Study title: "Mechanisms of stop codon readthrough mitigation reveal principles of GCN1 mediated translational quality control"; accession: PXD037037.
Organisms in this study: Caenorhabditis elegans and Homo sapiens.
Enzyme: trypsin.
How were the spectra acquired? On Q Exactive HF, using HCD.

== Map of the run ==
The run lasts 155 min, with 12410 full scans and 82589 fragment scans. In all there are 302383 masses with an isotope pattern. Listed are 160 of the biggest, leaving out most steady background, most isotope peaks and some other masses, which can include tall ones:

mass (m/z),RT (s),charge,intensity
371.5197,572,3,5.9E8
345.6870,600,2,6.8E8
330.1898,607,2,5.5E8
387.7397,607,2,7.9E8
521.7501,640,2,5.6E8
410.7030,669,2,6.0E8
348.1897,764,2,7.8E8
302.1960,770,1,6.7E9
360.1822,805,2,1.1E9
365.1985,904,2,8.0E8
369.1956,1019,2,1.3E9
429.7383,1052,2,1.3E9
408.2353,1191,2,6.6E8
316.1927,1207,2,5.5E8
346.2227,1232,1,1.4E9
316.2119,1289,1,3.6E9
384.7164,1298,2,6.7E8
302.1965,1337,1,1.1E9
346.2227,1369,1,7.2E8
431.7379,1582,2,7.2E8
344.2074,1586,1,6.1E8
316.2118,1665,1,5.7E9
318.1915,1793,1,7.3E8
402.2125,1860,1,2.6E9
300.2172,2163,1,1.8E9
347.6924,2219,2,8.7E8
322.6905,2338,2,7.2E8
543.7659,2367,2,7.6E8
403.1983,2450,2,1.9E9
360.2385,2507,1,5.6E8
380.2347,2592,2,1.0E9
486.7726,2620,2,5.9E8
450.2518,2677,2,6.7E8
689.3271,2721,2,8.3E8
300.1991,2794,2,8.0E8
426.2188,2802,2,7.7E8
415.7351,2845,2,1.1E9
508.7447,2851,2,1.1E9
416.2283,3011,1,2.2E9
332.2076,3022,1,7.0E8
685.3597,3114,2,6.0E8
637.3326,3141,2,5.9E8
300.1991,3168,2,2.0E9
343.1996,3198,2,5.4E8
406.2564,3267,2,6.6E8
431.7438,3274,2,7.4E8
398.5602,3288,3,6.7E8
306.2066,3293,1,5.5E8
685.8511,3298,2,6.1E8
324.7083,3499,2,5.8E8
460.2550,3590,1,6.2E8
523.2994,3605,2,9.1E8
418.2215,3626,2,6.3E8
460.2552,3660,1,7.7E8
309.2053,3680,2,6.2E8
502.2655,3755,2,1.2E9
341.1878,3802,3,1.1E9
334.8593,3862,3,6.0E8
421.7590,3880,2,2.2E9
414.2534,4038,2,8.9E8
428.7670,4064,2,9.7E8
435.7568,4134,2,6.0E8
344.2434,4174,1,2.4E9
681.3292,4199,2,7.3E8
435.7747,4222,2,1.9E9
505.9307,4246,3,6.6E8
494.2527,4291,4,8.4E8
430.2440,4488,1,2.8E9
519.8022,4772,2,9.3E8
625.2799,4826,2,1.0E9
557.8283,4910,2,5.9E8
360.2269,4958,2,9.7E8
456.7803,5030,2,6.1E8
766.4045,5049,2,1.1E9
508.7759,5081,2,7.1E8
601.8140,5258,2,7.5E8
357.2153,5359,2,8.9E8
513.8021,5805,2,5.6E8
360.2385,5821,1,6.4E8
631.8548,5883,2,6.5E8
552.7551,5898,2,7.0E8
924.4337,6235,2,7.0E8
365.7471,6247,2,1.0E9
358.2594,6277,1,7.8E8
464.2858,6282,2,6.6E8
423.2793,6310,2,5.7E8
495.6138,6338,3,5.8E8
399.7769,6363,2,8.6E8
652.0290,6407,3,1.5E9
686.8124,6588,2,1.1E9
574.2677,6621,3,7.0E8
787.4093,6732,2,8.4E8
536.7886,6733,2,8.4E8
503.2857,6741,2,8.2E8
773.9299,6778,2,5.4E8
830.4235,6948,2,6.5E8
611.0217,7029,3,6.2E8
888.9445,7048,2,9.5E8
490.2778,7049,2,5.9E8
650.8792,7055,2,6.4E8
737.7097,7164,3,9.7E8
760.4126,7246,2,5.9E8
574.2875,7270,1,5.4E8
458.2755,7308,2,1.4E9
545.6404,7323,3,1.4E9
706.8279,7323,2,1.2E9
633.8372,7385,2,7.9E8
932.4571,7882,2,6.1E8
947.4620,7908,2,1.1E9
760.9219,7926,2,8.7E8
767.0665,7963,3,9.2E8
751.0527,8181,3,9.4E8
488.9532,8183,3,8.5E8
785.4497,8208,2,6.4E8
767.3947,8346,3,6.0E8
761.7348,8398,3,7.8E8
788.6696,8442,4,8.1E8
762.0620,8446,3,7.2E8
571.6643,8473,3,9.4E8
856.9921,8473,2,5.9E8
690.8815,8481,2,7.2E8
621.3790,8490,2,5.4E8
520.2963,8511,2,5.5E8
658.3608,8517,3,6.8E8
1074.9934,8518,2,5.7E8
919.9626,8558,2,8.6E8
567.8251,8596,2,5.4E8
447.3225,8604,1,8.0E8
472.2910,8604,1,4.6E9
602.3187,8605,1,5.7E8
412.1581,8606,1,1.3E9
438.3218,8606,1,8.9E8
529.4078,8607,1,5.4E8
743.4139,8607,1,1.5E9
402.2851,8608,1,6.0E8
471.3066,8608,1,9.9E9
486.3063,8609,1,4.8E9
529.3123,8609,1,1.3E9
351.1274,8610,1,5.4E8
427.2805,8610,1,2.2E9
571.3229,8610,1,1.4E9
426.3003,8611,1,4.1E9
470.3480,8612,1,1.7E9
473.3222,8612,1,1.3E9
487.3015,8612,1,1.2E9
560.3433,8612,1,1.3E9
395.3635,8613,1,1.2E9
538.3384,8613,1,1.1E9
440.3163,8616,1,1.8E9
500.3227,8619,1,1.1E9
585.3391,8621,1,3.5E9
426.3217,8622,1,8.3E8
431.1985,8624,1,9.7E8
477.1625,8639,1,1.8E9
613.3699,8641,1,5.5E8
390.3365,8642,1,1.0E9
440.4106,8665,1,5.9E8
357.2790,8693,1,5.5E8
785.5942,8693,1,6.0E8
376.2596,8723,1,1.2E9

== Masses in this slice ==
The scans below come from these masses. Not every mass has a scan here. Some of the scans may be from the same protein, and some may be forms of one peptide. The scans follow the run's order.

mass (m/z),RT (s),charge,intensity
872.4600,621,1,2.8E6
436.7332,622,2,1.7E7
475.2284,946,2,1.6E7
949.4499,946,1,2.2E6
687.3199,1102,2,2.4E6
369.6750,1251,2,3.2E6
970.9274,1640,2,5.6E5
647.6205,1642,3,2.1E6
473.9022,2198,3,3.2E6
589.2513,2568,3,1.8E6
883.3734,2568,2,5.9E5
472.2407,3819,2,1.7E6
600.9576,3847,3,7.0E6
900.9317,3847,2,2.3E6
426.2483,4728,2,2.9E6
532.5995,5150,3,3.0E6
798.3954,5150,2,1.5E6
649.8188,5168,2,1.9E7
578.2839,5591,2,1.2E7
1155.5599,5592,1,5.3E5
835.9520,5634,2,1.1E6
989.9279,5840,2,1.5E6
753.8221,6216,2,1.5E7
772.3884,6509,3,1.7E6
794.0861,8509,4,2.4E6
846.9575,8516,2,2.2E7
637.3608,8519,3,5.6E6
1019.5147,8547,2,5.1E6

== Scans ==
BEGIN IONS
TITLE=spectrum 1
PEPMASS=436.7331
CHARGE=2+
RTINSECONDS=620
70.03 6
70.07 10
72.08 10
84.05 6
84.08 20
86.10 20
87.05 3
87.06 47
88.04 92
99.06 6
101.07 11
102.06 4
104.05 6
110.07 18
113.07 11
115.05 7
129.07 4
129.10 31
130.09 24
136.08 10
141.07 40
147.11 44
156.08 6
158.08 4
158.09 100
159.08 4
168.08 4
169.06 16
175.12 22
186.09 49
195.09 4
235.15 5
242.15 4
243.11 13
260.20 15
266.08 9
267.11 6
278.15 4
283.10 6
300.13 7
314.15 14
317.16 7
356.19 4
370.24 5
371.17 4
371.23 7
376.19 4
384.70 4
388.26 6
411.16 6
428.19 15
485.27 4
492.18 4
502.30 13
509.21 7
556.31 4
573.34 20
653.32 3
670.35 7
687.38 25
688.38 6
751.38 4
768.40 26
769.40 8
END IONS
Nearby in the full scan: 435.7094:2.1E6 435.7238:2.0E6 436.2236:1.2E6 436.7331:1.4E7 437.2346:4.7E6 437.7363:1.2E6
Peptide matches:
1) NANANQIK - almost certain
Protein: DnaJ homolog dnj-20 (dnj-20, Q8MPX3)
Fragment annotation: 84.05 (Q-NH3 immonium) | 84.08 (K-NH3 immonium) | 86.10 (L/I immonium) | 87.06 (a1) | 101.07 (Q immonium) | 129.10 (y1-H2O) | 130.09 (y1-NH3) | 147.11 (y1) | 158.09 (a2) | 168.08 (b2-H2O) | 169.06 (b2-NH3) | 186.09 (b2) | 242.15 (internal QI) | 243.11 (internal NQ) | 260.20 (y2) | 283.10 (b3-NH3) | 300.13 (b3) | 314.15 (internal ANQ) | 356.19 (internal NQI) | 370.24 (y3-H2O) | 371.17 (b4) | 371.23 (y3-NH3) | 388.26 (y3) | 428.19 (internal NANQ) | 485.27 (y4-NH3) | 502.30 (y4) | 556.31 (y5-NH3) | 573.34 (y5) | 670.35 (y6-NH3) | 687.38 (y6)

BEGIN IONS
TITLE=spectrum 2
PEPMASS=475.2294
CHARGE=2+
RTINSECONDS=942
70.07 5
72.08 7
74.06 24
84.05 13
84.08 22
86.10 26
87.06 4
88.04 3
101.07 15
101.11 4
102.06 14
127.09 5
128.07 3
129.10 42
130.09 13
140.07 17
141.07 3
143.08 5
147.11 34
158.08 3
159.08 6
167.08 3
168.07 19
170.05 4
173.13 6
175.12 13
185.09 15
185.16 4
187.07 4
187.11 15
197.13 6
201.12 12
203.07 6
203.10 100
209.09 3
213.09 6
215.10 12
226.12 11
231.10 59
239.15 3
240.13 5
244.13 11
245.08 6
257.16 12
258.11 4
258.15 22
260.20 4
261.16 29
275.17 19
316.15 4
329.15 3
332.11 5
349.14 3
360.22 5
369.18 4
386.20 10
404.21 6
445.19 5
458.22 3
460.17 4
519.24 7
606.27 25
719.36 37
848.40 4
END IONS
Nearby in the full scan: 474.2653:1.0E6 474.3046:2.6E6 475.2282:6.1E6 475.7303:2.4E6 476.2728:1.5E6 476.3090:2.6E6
Peptide matches:
1) TELSDEQK - almost certain
Protein: DnaJ homolog dnj-20 (dnj-20, Q8MPX3)
Fragment annotation: 74.06 (a1) | 84.05 (E-H2O immonium) | 84.08 (K-NH3 immonium) | 86.10 (L/I immonium) | 88.04 (D immonium) | 101.07 (Q immonium) | 101.11 (K immonium) | 102.06 (E immonium) | 129.10 (y1-H2O) | 130.09 (y1-NH3) | 147.11 (y1) | 173.13 (internal LS-CO) | 201.12 (internal LS) | 203.07 (internal SD) | 203.10 (a2) | 213.09 (b2-H2O) | 231.10 (b2) | 245.08 (internal DE) | 257.16 (y2-H2O) | 258.11 (internal EQ) | 258.15 (y2-NH3) | 275.17 (y2) | 316.15 (internal LSD) | 332.11 (internal SDE) | 386.20 (y3-H2O) | 404.21 (y3) | 445.19 (internal ELSD) | 460.17 (internal SDEQ) | 519.24 (y4) | 606.27 (y5) | 719.36 (y6) | 848.40 (y7)

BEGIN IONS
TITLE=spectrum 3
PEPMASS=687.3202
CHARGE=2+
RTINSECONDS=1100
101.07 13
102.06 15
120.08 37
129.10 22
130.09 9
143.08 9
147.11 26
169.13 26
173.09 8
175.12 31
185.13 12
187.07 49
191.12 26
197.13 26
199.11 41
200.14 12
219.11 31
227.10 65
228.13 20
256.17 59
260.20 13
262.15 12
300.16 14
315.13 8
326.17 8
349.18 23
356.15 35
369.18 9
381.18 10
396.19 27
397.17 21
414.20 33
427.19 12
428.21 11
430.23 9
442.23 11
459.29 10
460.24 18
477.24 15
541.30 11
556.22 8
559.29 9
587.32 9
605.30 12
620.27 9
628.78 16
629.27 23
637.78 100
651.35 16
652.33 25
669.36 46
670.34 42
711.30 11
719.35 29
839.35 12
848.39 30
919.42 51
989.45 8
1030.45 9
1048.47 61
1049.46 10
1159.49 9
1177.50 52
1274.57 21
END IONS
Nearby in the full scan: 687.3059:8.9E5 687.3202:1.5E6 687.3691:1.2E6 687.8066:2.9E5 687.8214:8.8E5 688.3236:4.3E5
Peptide matches:
1) VPEEAENQQSSR - almost certain
Protein: Golgin subfamily A conserved domain-containing protein (golg-2, Q19989)
Fragment annotation: 101.07 (Q immonium) | 102.06 (E immonium) | 169.13 (a2) | 175.12 (y1) | 197.13 (b2) | 315.13 (internal AEN) | 326.17 (b3) | 349.18 (y3) | 356.15 (internal PEE) | 427.19 (internal PEEA) | 477.24 (y4) | 556.22 (internal PEEAE) | 605.30 (y5) | 628.78 (y11-H2O^2+) | 629.27 (y11-NH3^2+) | 637.78 (y11^2+) | 719.35 (y6) | 848.39 (y7) | 919.42 (y8) | 1030.45 (y9-H2O) | 1048.47 (y9) | 1159.49 (y10-H2O) | 1177.50 (y10) | 1274.57 (y11)

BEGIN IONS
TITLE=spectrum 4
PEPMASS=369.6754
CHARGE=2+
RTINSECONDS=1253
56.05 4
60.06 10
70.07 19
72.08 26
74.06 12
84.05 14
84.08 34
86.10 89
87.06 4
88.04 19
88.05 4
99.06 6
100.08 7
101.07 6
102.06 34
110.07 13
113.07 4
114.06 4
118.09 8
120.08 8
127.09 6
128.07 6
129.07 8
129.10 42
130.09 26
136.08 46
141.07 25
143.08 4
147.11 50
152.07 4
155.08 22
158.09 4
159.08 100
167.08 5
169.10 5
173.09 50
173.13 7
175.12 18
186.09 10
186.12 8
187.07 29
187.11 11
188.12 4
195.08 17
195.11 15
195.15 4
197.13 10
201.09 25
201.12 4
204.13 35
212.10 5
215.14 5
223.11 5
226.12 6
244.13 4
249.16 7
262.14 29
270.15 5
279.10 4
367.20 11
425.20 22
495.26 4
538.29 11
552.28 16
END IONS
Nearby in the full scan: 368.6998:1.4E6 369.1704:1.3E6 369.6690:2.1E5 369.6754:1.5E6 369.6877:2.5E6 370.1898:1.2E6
Peptide matches:
1) DAGGFSGK - highly likely
Protein: Protocadherin beta-8 (PCDHB8, Q9UN66, Homo sapiens)
Fragment annotation: 84.08 (K-NH3 immonium) | 88.04 (a1) | 120.08 (F immonium) | 129.10 (y1-H2O) | 130.09 (y1-NH3) | 147.11 (y1) | 159.08 (a2) | 186.09 (internal AGG) | 186.12 (y2-H2O) | 187.07 (b2) | 187.11 (y2-NH3) | 204.13 (y2) | 495.26 (y5) | 552.28 (y6)

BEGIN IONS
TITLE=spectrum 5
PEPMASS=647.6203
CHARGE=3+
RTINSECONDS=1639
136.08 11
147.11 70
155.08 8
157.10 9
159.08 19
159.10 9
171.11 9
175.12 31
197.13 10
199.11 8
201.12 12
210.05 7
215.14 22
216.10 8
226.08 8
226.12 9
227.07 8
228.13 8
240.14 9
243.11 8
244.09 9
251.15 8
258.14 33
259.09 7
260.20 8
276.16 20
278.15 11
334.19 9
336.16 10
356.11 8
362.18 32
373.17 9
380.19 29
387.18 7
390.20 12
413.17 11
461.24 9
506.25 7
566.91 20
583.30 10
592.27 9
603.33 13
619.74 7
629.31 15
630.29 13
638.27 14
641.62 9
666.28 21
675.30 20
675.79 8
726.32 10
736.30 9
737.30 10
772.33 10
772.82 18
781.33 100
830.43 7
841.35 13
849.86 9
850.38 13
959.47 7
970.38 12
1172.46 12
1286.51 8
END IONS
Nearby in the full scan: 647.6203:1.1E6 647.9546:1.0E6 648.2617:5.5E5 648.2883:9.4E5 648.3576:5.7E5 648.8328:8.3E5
Peptide matches:
1) ELHPDRNQDDEMANEK - almost certain
Protein: DnaJ homolog dnj-20 (dnj-20, Q8MPX3)
Fragment annotation: 147.11 (y1) | 215.14 (a2) | 216.10 (internal QD-CO) | 243.11 (internal NQ) | 244.09 (internal QD) | 251.15 (internal LH) | 258.14 (y2-H2O) | 276.16 (y2) | 362.18 (b3-H2O) | 373.17 (y3-NH3) | 380.19 (b3) | 390.20 (y3) | 461.24 (y4) | 566.91 (y14^3+) | 592.27 (b5) | 641.62 (precursor-H2O^3+) | 666.28 (b11-H2O^2+) | 675.30 (b11^2+) | 726.32 (internal PDRNQD) | 772.33 (y13-H2O^2+) | 772.82 (y13-NH3^2+) | 781.33 (y13^2+) | 841.35 (y14-NH3^2+) | 849.86 (y14^2+)

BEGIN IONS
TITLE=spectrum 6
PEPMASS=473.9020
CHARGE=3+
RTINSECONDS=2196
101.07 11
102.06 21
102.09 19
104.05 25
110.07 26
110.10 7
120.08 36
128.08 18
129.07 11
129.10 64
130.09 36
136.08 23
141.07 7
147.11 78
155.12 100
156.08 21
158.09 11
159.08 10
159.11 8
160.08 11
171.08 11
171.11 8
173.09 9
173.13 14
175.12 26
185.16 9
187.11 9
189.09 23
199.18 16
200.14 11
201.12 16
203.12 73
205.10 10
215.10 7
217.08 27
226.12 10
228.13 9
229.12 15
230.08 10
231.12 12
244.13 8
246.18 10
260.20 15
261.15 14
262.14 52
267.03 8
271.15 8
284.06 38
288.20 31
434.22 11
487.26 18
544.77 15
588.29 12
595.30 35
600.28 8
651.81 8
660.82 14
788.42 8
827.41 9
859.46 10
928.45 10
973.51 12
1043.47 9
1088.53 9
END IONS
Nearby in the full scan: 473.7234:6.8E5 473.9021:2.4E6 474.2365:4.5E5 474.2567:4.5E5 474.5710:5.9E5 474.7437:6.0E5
Peptide matches:
1) VMTDNAQRLEDK - almost certain
Protein: DnaJ homolog subfamily B member 13 (dnj-13, Q20774)
Fragment annotation: 101.07 (Q immonium) | 102.06 (E immonium) | 104.05 (M immonium) | 129.10 (y1-H2O) | 130.09 (y1-NH3) | 147.11 (y1) | 203.12 (a2) | 231.12 (b2) | 244.13 (y2-H2O) | 262.14 (y2) | 487.26 (y8^2+) | 544.77 (y9^2+) | 595.30 (y10^2+) | 651.81 (y11-H2O^2+) | 660.82 (y11^2+) | 788.42 (y6) | 859.46 (y7) | 973.51 (y8) | 1088.53 (y9)

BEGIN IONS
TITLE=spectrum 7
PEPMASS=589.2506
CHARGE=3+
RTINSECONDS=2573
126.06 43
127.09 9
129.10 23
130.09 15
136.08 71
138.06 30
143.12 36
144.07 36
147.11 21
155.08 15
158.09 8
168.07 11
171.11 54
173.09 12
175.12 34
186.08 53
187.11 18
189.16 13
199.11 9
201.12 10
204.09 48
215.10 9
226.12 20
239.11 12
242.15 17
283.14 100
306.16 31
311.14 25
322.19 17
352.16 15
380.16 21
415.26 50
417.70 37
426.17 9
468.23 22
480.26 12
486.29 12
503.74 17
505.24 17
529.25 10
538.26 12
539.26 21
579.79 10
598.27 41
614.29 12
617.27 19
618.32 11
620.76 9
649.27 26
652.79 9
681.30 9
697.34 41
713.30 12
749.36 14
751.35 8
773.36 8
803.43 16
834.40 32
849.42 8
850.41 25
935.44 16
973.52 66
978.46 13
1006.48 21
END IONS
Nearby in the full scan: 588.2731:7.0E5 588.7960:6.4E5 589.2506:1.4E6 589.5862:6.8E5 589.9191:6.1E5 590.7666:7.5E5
Peptide matches:
1) EGGPGAGGGGGGGM(ox)HYEFR - highly likely
Protein: DnaJ homolog subfamily B member 13 (dnj-13, Q20774)
Fragment annotation: 136.08 (Y immonium) | 158.09 (y1-NH3) | 175.12 (y1) | 226.12 (y3^2+) | 322.19 (y2) | 380.16 (b5-H2O) | 614.29 (y4) | 617.27 (y13-CH4SO^2+) | 620.76 (y12^2+) | 649.27 (y13^2+) | 681.30 (y15-CH4SO^2+) | 713.30 (y15^2+) | 751.35 (y5)

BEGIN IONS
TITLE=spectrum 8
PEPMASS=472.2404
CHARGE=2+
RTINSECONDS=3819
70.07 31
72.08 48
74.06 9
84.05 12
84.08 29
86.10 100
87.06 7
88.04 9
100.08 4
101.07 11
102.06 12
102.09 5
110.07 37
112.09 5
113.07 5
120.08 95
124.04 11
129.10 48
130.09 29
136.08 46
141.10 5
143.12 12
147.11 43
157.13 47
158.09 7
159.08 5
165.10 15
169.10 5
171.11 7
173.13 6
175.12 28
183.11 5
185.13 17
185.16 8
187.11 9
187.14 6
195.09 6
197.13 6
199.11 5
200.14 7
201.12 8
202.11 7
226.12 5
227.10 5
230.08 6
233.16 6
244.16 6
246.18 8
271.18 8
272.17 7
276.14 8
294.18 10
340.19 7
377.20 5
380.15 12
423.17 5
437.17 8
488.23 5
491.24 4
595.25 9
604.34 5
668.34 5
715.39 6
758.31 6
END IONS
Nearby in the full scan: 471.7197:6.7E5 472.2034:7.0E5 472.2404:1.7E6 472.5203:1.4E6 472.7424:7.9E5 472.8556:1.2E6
Peptide matches:
1) FQM(ox)FQVK - highly likely
Protein: DnaJ homolog dnj-20 (dnj-20, Q8MPX3)
Fragment annotation: 72.08 (V immonium) | 84.05 (Q-NH3 immonium) | 84.08 (K-NH3 immonium) | 101.07 (Q immonium) | 120.08 (F immonium) | 129.10 (y1-H2O) | 130.09 (y1-NH3) | 147.11 (y1) | 246.18 (y2) | 276.14 (b2) | 423.17 (b3) | 604.34 (y5-CH4SO) | 668.34 (y5)

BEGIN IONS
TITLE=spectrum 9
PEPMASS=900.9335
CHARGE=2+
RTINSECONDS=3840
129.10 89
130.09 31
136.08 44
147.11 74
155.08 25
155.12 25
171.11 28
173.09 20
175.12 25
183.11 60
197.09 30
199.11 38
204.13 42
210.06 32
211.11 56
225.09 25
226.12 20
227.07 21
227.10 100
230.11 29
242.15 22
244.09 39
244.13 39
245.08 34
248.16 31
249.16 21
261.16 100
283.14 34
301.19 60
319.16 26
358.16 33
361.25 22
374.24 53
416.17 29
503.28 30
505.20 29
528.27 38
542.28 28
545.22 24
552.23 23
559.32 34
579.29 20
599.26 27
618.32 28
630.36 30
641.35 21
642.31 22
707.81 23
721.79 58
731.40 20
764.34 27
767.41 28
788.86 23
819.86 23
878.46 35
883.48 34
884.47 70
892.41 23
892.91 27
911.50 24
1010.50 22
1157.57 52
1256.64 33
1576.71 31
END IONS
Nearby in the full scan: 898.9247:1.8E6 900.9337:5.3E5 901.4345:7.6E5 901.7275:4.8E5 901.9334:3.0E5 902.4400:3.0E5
Peptide matches:
1) ATQDEVFDQHAANLNK - almost certain
Protein: Amphiphysin (amph-1, Q21004)
Fragment annotation: 129.10 (y1-H2O) | 130.09 (y1-NH3) | 147.11 (y1) | 155.08 (b2-H2O) | 173.09 (b2) | 244.13 (y2-NH3) | 261.16 (y2) | 283.14 (b3-H2O) | 374.24 (y3) | 416.17 (b4) | 542.28 (y5-NH3) | 545.22 (b5) | 559.32 (y5) | 579.29 (y10^2+) | 630.36 (y6) | 767.41 (y7) | 878.46 (y8-NH3) | 892.41 (precursor-NH3^2+) | 892.91 (precursor-NH3^2+ M+1) | 1010.50 (y9) | 1157.57 (y10) | 1256.64 (y11)

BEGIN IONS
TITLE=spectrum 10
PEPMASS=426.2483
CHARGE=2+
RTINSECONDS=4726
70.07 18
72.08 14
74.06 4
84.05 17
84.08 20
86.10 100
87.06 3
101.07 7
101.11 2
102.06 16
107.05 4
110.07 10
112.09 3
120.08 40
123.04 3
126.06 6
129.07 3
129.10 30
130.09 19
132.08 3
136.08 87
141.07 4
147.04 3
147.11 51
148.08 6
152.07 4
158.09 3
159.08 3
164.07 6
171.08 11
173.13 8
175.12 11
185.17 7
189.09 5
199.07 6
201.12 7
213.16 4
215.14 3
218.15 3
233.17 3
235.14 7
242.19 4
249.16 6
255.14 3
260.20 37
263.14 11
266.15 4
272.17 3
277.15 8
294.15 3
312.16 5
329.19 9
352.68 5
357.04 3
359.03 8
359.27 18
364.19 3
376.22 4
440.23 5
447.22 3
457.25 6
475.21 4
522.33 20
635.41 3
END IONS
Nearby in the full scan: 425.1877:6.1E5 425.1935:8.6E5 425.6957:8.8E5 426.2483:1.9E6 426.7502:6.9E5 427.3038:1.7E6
Peptide matches:
1) ESLYVLK - almost certain
Protein: WD_REPEATS_REGION domain-containing protein (dyci-1, O45087)
Fragment annotation: 72.08 (V immonium) | 84.05 (E-H2O immonium) | 84.08 (K-NH3 immonium) | 86.10 (L/I immonium) | 101.11 (K immonium) | 102.06 (a1) | 129.10 (y1-H2O) | 130.09 (y1-NH3) | 136.08 (Y immonium) | 147.11 (y1) | 173.13 (internal SL-CO) | 185.17 (internal VL-CO) | 189.09 (a2) | 199.07 (b2-H2O) | 201.12 (internal SL) | 213.16 (internal VL) | 235.14 (internal YV-CO) | 242.19 (y2-H2O) | 249.16 (internal LY-CO) | 260.20 (y2) | 263.14 (internal YV) | 277.15 (internal LY) | 312.16 (b3-H2O) | 359.27 (y3) | 364.19 (internal SLY) | 376.22 (internal LYV) | 475.21 (b4-H2O) | 522.33 (y4) | 635.41 (y5)

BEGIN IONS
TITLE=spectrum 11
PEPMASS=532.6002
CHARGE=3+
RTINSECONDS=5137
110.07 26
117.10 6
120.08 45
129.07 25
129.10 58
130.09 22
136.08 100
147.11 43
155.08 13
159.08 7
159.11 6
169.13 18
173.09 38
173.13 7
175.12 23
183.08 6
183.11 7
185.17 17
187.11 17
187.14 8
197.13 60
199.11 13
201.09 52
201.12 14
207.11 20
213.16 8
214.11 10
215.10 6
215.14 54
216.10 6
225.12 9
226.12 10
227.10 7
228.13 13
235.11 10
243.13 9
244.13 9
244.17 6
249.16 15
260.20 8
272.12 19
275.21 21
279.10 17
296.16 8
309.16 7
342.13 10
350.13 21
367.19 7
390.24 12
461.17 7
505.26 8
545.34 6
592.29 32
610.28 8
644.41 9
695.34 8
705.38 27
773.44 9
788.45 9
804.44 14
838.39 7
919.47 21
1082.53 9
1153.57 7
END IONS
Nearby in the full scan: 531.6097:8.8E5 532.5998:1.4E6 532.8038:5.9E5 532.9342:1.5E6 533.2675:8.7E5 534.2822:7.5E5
Peptide matches:
1) EIAEAYDVLSDDKK - almost certain
Protein: DnaJ homolog subfamily B member 13 (dnj-13, Q20774)
Fragment annotation: 129.10 (y1-H2O) | 130.09 (y1-NH3) | 136.08 (Y immonium) | 147.11 (y1) | 187.11 (y3-NH3^2+) | 215.14 (a2) | 225.12 (b2-H2O) | 243.13 (b2) | 244.13 (y4-H2O^2+) | 272.12 (internal AEA) | 275.21 (y2) | 296.16 (b3-H2O) | 350.13 (internal AYD) | 390.24 (y3) | 505.26 (y4) | 592.29 (y5) | 705.38 (y6) | 804.44 (y7) | 919.47 (y8) | 1082.53 (y9) | 1153.57 (y10)

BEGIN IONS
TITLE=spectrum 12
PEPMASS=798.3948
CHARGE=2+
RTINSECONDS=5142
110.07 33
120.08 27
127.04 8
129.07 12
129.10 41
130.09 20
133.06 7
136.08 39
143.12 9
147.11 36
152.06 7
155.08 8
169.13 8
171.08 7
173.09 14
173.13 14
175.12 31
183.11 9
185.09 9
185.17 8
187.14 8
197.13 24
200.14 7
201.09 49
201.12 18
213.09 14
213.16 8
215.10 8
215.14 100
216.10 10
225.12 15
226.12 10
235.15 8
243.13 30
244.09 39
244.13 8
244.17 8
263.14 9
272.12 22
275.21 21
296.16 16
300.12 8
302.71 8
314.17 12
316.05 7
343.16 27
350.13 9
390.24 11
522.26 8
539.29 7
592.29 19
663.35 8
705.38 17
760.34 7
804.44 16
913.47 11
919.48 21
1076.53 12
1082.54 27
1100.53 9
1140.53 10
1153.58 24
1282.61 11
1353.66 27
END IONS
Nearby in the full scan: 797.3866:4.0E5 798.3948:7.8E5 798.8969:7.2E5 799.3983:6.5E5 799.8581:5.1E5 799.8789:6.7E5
Same neutral mass as scan 11, in a different charge state and at about the same time. Recurring here: that scan's y2, y3, y5, y6, y7, y8, y9 and y10.
Peptide matches:
1) EIAEAYDVLSDDKK - almost certain
Protein: DnaJ homolog subfamily B member 13 (dnj-13, Q20774)
Fragment annotation: 129.10 (y1-H2O) | 130.09 (y1-NH3) | 136.08 (Y immonium) | 147.11 (y1) | 173.09 (internal AE-CO) | 173.13 (internal LS-CO) | 183.11 (internal LS-H2O) | 185.17 (internal VL-CO) | 201.09 (internal AE) | 201.12 (internal LS) | 213.16 (internal VL) | 215.10 (internal DV) | 215.14 (a2) | 225.12 (b2-H2O) | 243.13 (b2) | 244.13 (internal DK) | 272.12 (internal AEA) | 275.21 (y2) | 296.16 (b3-H2O) | 314.17 (b3) | 350.13 (internal AYD) | 390.24 (y3) | 592.29 (y5) | 705.38 (y6) | 804.44 (y7) | 919.48 (y8) | 1082.54 (y9) | 1153.58 (y10) | 1282.61 (y11) | 1353.66 (y12)

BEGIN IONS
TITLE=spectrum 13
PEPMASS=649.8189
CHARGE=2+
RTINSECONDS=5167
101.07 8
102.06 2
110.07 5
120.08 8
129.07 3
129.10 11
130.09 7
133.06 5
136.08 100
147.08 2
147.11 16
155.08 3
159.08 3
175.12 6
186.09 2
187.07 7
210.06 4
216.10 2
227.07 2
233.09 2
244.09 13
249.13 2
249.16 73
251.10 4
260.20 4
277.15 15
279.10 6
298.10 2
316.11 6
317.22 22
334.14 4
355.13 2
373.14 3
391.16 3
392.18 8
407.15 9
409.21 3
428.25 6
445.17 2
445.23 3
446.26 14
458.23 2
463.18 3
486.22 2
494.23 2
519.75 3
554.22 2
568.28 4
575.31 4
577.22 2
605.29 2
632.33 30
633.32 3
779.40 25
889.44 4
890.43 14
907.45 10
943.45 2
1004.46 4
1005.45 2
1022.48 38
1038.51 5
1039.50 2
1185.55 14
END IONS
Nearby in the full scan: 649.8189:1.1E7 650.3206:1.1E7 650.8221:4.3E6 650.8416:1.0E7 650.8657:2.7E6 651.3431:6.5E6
Peptide matches:
1) IYDQFGEEGLK - almost certain
Protein: DnaJ homolog subfamily B member 13 (dnj-13, Q20774)
Fragment annotation: 101.07 (Q immonium) | 102.06 (E immonium) | 120.08 (F immonium) | 129.10 (y1-H2O) | 130.09 (y1-NH3) | 136.08 (Y immonium) | 147.11 (y1) | 159.08 (internal GE-CO) | 187.07 (internal GE) | 216.10 (internal DQ-CO) | 244.09 (internal DQ) | 249.16 (a2) | 251.10 (internal YD-CO) | 260.20 (y2) | 277.15 (b2) | 279.10 (internal YD) | 298.10 (internal GEE-H2O) | 316.11 (internal GEE) | 317.22 (y3) | 334.14 (internal FGE) | 373.14 (internal GEEG) | 391.16 (internal DQF) | 392.18 (b3) | 407.15 (internal YDQ) | 428.25 (y4-H2O) | 445.23 (y8-H2O^2+) | 446.26 (y4) | 463.18 (internal FGEE) | 554.22 (internal YDQF) | 575.31 (y5) | 632.33 (y6) | 779.40 (y7) | 889.44 (y8-H2O) | 890.43 (y8-NH3) | 907.45 (y8) | 1005.45 (y9-NH3) | 1022.48 (y9) | 1185.55 (y10)

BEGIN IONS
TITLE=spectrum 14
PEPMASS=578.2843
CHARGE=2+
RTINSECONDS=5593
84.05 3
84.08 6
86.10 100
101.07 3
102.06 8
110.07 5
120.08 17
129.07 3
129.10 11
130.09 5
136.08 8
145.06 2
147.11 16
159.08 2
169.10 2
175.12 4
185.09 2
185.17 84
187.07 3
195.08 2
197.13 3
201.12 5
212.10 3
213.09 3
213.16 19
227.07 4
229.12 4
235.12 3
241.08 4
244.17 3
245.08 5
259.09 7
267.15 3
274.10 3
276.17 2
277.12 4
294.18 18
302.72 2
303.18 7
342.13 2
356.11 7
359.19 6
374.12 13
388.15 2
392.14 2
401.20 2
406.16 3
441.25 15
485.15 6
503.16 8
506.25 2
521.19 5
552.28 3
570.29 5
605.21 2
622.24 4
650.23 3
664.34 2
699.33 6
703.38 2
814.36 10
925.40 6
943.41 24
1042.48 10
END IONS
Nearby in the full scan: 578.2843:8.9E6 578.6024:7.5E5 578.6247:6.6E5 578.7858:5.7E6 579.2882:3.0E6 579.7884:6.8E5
Peptide matches:
1) IVEDEEFFK - almost certain
Protein: Apolipoprotein L3-like (CELE_F07F6.8, Q8WQF7)
Fragment annotation: 84.05 (E-H2O immonium) | 84.08 (K-NH3 immonium) | 86.10 (L/I immonium) | 102.06 (E immonium) | 120.08 (F immonium) | 129.10 (y1-H2O) | 130.09 (y1-NH3) | 147.11 (y1) | 185.17 (a2) | 201.12 (internal VE-CO) | 213.16 (b2) | 227.07 (internal ED-H2O) | 229.12 (internal VE) | 241.08 (internal EE-H2O) | 245.08 (internal ED) | 259.09 (internal EE) | 276.17 (y2-H2O) | 277.12 (internal EF) | 294.18 (y2) | 356.11 (internal EDE-H2O) | 374.12 (internal EDE) | 388.15 (internal EEF-H2O) | 406.16 (internal EEF) | 441.25 (y3) | 503.16 (internal EDEE) | 521.19 (internal DEEF) | 552.28 (y4-H2O) | 570.29 (y4) | 699.33 (y5) | 814.36 (y6) | 925.40 (y7-H2O) | 943.41 (y7) | 1042.48 (y8)

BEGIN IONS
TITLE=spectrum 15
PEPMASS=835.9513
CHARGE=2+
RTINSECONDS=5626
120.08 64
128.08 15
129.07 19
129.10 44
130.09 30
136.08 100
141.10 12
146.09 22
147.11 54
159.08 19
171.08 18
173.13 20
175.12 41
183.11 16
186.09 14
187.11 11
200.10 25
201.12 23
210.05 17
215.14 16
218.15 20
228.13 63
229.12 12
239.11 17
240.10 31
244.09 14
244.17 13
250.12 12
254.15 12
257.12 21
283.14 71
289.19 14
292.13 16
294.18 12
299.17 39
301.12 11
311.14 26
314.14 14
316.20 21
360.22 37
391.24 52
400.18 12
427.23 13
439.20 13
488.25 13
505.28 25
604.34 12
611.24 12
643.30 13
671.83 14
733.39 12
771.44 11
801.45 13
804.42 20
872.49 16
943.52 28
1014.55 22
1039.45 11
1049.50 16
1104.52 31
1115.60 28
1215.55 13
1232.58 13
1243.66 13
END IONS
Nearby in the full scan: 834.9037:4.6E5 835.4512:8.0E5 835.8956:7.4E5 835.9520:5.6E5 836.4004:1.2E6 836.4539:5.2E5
Peptide matches:
1) LNAQQTAAAEQAIAAAK as its M+1 isotope - almost certain
Protein: Amphiphysin (amph-1, Q21004)
Fragment annotation: 129.10 (y1-H2O) | 130.09 (y1-NH3) | 147.11 (y1) | 201.12 (y2-NH3) | 218.15 (y2) | 228.13 (b2) | 289.19 (y3) | 299.17 (b3) | 360.22 (y4) | 400.18 (internal AAEQ) | 427.23 (b4) | 801.45 (y8) | 872.49 (y9) | 943.52 (y10) | 1014.55 (y11) | 1115.60 (y12) | 1243.66 (y13)

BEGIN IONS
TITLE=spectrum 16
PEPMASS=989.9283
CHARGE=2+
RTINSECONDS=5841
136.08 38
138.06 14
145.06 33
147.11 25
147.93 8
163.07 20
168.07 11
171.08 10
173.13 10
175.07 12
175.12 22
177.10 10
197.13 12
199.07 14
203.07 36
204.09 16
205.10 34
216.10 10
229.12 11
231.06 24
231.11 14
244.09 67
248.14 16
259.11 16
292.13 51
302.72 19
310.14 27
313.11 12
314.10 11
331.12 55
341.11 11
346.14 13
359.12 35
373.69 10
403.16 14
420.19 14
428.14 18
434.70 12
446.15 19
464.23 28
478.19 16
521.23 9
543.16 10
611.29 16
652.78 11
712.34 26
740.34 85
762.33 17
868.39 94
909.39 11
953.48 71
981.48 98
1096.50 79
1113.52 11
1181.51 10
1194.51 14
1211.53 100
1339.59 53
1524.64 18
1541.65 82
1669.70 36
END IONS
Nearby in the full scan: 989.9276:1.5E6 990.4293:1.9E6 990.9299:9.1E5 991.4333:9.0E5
Peptide matches:
1) GSYRFEQIDDQSDQFGS - almost certain
Protein: ABC transporter domain-containing protein (pmp-1, Q18597)
Fragment annotation: 136.08 (Y immonium) | 145.06 (b2) | 163.07 (y2) | 175.07 (internal SD-CO) | 177.10 (internal FG-CO) | 203.07 (internal SD) | 205.10 (internal FG) | 216.10 (internal QS) | 229.12 (internal ID) | 231.06 (internal DD) | 244.09 (internal DQ) | 292.13 (y3-H2O) | 310.14 (y3) | 313.11 (internal DQS-H2O) | 331.12 (internal DQS) | 359.12 (internal DDQ) | 420.19 (y4-H2O) | 446.15 (internal DDQS) | 464.23 (b4) | 478.19 (internal SDQF) | 611.29 (b5) | 712.34 (a6) | 740.34 (b6) | 762.33 (b13-H2O^2+) | 868.39 (b7) | 909.39 (y15-NH3^2+) | 953.48 (a8) | 981.48 (b8) | 1096.50 (b9) | 1194.51 (b10-NH3) | 1211.53 (b10) | 1339.59 (b11) | 1524.64 (b13-NH3) | 1541.65 (b13) | 1669.70 (b14)

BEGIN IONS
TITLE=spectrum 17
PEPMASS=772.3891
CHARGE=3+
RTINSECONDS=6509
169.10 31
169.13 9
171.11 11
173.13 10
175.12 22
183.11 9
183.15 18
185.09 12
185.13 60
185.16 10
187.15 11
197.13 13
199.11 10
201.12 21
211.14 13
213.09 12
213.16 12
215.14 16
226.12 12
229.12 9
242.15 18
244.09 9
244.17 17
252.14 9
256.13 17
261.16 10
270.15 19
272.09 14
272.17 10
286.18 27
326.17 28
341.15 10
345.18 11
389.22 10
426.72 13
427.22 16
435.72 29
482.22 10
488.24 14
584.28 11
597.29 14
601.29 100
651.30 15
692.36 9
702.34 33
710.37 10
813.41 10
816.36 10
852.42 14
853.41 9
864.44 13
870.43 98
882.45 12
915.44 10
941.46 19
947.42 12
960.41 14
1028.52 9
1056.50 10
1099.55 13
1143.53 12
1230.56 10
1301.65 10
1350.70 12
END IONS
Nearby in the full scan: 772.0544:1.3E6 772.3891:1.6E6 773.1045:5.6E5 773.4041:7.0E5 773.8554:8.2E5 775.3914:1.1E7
Peptide matches:
1) ALTPIDTTSLASSDAPATPDQNK as its M+1 isotope - almost certain
Protein: Amphiphysin (amph-1, Q21004)
Fragment annotation: 169.10 (internal AP) | 171.11 (internal TP-CO) | 173.13 (internal SL-CO) | 183.11 (internal SL-H2O) | 183.15 (internal PI-CO) | 185.09 (internal PD-CO) | 185.13 (b2) | 187.15 (internal LT-CO) | 197.13 (internal LT-H2O) | 199.11 (internal TP) | 201.12 (internal SL) | 211.14 (internal PI) | 213.09 (internal PD) | 215.14 (internal LT) | 229.12 (internal ID) | 244.09 (internal DQ) | 252.14 (internal PAT-H2O) | 261.16 (y2) | 270.15 (internal PAT) | 286.18 (b3) | 326.17 (internal PID) | 341.15 (internal PDQ) | 389.22 (y3) | 426.72 (y8-H2O^2+) | 427.22 (y8-H2O^2+ M+1) | 435.72 (y8^2+) | 482.22 (internal PATPD) | 584.28 (y5-NH3) | 601.29 (y5) | 651.30 (y13^2+) | 702.34 (y6) | 852.42 (y17^2+) | 853.41 (y8-NH3) | 870.43 (y8) | 882.45 (b9-H2O) | 941.46 (y9) | 1056.50 (y10) | 1143.53 (y11) | 1230.56 (y12)

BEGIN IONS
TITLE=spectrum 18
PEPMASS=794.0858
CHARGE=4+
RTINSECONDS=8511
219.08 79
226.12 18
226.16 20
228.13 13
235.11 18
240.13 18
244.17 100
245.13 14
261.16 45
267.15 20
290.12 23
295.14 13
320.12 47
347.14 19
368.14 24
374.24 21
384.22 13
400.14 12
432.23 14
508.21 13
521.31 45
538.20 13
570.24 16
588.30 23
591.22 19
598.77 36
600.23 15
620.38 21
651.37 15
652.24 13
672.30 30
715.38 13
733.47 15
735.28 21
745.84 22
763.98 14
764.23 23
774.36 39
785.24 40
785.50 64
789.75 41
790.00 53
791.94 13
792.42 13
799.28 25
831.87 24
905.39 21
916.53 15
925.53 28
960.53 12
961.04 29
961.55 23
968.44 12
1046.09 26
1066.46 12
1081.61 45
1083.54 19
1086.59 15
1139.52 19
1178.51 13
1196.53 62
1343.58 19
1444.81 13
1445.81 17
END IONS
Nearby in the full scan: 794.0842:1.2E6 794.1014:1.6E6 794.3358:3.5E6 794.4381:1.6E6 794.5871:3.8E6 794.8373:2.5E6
Peptide matches:
1) M(ox)GGGGGGGHDPFSSFFGDFFGGGGGHGGEEGTPK - highly likely
Protein: DnaJ homolog dnj-20 (dnj-20, Q8MPX3)
Fragment annotation: 226.16 (y2-H2O) | 244.17 (y2) | 320.12 (internal FGD) | 384.22 (y4-H2O) | 400.14 (b10^2+) | 598.77 (y14^2+) | 600.23 (b14-H2O^2+) | 672.30 (y15^2+) | 735.28 (b10-CH4SO) | 745.84 (y16^2+) | 774.36 (y8) | 799.28 (b10) | 831.87 (y18^2+) | 905.39 (y19^2+) | 968.44 (y10) | 1139.52 (y13) | 1178.51 (y14-H2O) | 1196.53 (y14) | 1343.58 (y15)

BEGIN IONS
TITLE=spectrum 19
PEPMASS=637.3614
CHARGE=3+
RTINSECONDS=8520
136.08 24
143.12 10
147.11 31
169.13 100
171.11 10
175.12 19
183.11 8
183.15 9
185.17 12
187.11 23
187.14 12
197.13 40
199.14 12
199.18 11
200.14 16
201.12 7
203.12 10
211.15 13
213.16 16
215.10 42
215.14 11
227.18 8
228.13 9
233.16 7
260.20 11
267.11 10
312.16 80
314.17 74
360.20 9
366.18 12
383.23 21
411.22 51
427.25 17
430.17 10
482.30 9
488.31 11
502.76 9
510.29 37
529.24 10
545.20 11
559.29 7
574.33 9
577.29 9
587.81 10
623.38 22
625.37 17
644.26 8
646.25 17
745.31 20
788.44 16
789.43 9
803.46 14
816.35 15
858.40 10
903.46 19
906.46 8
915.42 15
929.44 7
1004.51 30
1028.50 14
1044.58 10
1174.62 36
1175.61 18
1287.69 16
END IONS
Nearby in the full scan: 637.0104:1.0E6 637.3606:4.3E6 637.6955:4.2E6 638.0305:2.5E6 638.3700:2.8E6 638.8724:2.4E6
Peptide matches:
1) PVDVVLLGLTDYHEVIK - almost certain
Protein: Bromo domain-containing protein (CELE_F13C5.2, O76561)
Fragment annotation: 136.08 (Y immonium) | 143.12 (internal LG-CO) | 147.11 (y1) | 169.13 (a2) | 171.11 (internal LG) | 185.17 (internal VL-CO) | 187.11 (internal VD-CO) | 187.14 (internal LT-CO) | 197.13 (b2) | 199.14 (internal VV) | 199.18 (internal LL-CO) | 213.16 (internal VL) | 215.10 (internal VD) | 215.14 (internal LT) | 227.18 (internal LL) | 260.20 (y2) | 267.11 (internal HE) | 312.16 (b3) | 314.17 (internal VDV) | 366.18 (internal HEV) | 383.23 (a4) | 411.22 (b4) | 427.25 (internal DVVL) | 430.17 (internal YHE) | 482.30 (a5) | 488.31 (y4) | 502.76 (y8^2+) | 510.29 (b5) | 529.24 (internal YHEV) | 545.20 (internal DYHE) | 559.29 (y9^2+) | 587.81 (y10^2+) | 623.38 (b6) | 625.37 (y5) | 788.44 (y6) | 903.46 (y7) | 1004.51 (y8) | 1174.62 (y10) | 1287.69 (y11)

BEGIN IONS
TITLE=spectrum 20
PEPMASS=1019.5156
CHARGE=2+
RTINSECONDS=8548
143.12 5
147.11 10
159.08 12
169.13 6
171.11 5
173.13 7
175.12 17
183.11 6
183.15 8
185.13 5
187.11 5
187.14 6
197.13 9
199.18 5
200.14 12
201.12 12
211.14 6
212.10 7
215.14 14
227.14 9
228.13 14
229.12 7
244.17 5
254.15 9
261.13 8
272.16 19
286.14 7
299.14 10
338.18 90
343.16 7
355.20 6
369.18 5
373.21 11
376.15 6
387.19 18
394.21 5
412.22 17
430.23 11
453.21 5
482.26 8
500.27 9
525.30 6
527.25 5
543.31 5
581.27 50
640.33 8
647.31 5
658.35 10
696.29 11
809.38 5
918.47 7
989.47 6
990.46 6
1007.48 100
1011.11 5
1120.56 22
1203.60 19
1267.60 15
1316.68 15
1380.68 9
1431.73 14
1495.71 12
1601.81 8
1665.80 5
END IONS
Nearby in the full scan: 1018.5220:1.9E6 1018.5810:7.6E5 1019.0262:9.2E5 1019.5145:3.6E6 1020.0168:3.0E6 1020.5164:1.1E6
Peptide matches:
1) SALTGLDIM(ox)IPTLDGADYR - almost certain
Protein: DnaJ homolog subfamily B member 13 (dnj-13, Q20774)
Fragment annotation: 143.12 (internal GL-CO) | 159.08 (b2) | 171.11 (internal GL) | 175.12 (y1) | 183.15 (internal IP-CO) | 185.13 (internal AL) | 187.14 (internal LT-CO) | 197.13 (internal LT-H2O) | 201.12 (internal LD-CO) | 211.14 (internal IP) | 215.14 (internal LT) | 229.12 (internal LD) | 244.17 (a3) | 254.15 (b3-H2O) | 261.13 (internal IM(ox)) | 272.16 (b3) | 286.14 (internal GLD) | 338.18 (y2) | 355.20 (b4-H2O) | 373.21 (b4) | 376.15 (internal DIM(ox)) | 387.19 (internal TGLD) | 412.22 (b5-H2O) | 430.23 (b5) | 453.21 (y3) | 525.30 (b6-H2O) | 543.31 (b6) | 581.27 (y5) | 640.33 (b7-H2O) | 696.29 (y6) | 809.38 (y7) | 918.47 (b9) | 989.47 (y9-H2O) | 990.46 (y9-NH3) | 1007.48 (y9) | 1120.56 (y10) | 1203.60 (y11-CH4SO) | 1267.60 (y11) | 1316.68 (y12-CH4SO) | 1380.68 (y12) | 1495.71 (y13) | 1601.81 (y15-CH4SO) | 1665.80 (y15)

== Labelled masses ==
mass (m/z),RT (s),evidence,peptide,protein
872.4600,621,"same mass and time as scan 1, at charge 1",NANANQIK,dnj-20
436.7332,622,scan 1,NANANQIK,dnj-20
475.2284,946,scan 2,TELSDEQK,dnj-20
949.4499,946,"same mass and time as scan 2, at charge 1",TELSDEQK,dnj-20
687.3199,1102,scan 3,VPEEAENQQSSR,golg-2
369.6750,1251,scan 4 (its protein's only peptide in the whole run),DAGGFSGK,PCDHB8 (rests on one peptide)
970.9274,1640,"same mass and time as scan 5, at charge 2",ELHPDRNQDDEMANEK,dnj-20
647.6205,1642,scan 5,ELHPDRNQDDEMANEK,dnj-20
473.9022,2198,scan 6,VMTDNAQRLEDK,dnj-13
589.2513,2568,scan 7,EGGPGAGGGGGGGM(ox)HYEFR,dnj-13
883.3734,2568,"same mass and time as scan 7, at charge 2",EGGPGAGGGGGGGM(ox)HYEFR,dnj-13
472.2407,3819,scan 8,FQM(ox)FQVK,dnj-20
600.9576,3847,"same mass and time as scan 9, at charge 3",ATQDEVFDQHAANLNK,amph-1
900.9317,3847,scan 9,ATQDEVFDQHAANLNK,amph-1
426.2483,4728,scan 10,ESLYVLK,dyci-1
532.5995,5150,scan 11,EIAEAYDVLSDDKK,dnj-13
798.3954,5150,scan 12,EIAEAYDVLSDDKK,dnj-13
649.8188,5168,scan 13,IYDQFGEEGLK,dnj-13
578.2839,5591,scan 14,IVEDEEFFK,Apolipoprotein L3-like (Q8WQF7)
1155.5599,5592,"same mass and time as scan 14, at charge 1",IVEDEEFFK,Apolipoprotein L3-like (Q8WQF7)
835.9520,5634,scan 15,LNAQQTAAAEQAIAAAK as its M+1 isotope,amph-1
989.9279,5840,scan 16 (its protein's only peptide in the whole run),GSYRFEQIDDQSDQFGS,pmp-1 (rests on one peptide)
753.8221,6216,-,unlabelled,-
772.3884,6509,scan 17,ALTPIDTTSLASSDAPATPDQNK as its M+1 isotope,amph-1
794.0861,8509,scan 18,M(ox)GGGGGGGHDPFSSFFGDFFGGGGGHGGEEGTPK,dnj-20
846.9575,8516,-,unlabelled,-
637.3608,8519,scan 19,PVDVVLLGLTDYHEVIK,Bromo domain-containing protein (O76561)
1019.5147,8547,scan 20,SALTGLDIM(ox)IPTLDGADYR,dnj-13

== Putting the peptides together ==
- Scans 1, 2, 5, 8 and 18: 5 peptides of DnaJ homolog dnj-20 (dnj-20, Q8MPX3). These scans cover residues 34-41, 50-65, 96-129, 184-190 and 328-335 of its 355 residues.
- Scans 6, 7, 11, 12, 13 and 20: 5 peptides of DnaJ homolog subfamily B member 13 (dnj-13, Q20774). These scans cover residues 47-60, 63-92, 184-195 and 257-275 of its 331 residues.
- Scans 9, 15 and 17: 3 peptides of Amphiphysin (amph-1, Q21004). These scans cover residues 29-44, 247-269 and 337-353 of its 461 residues.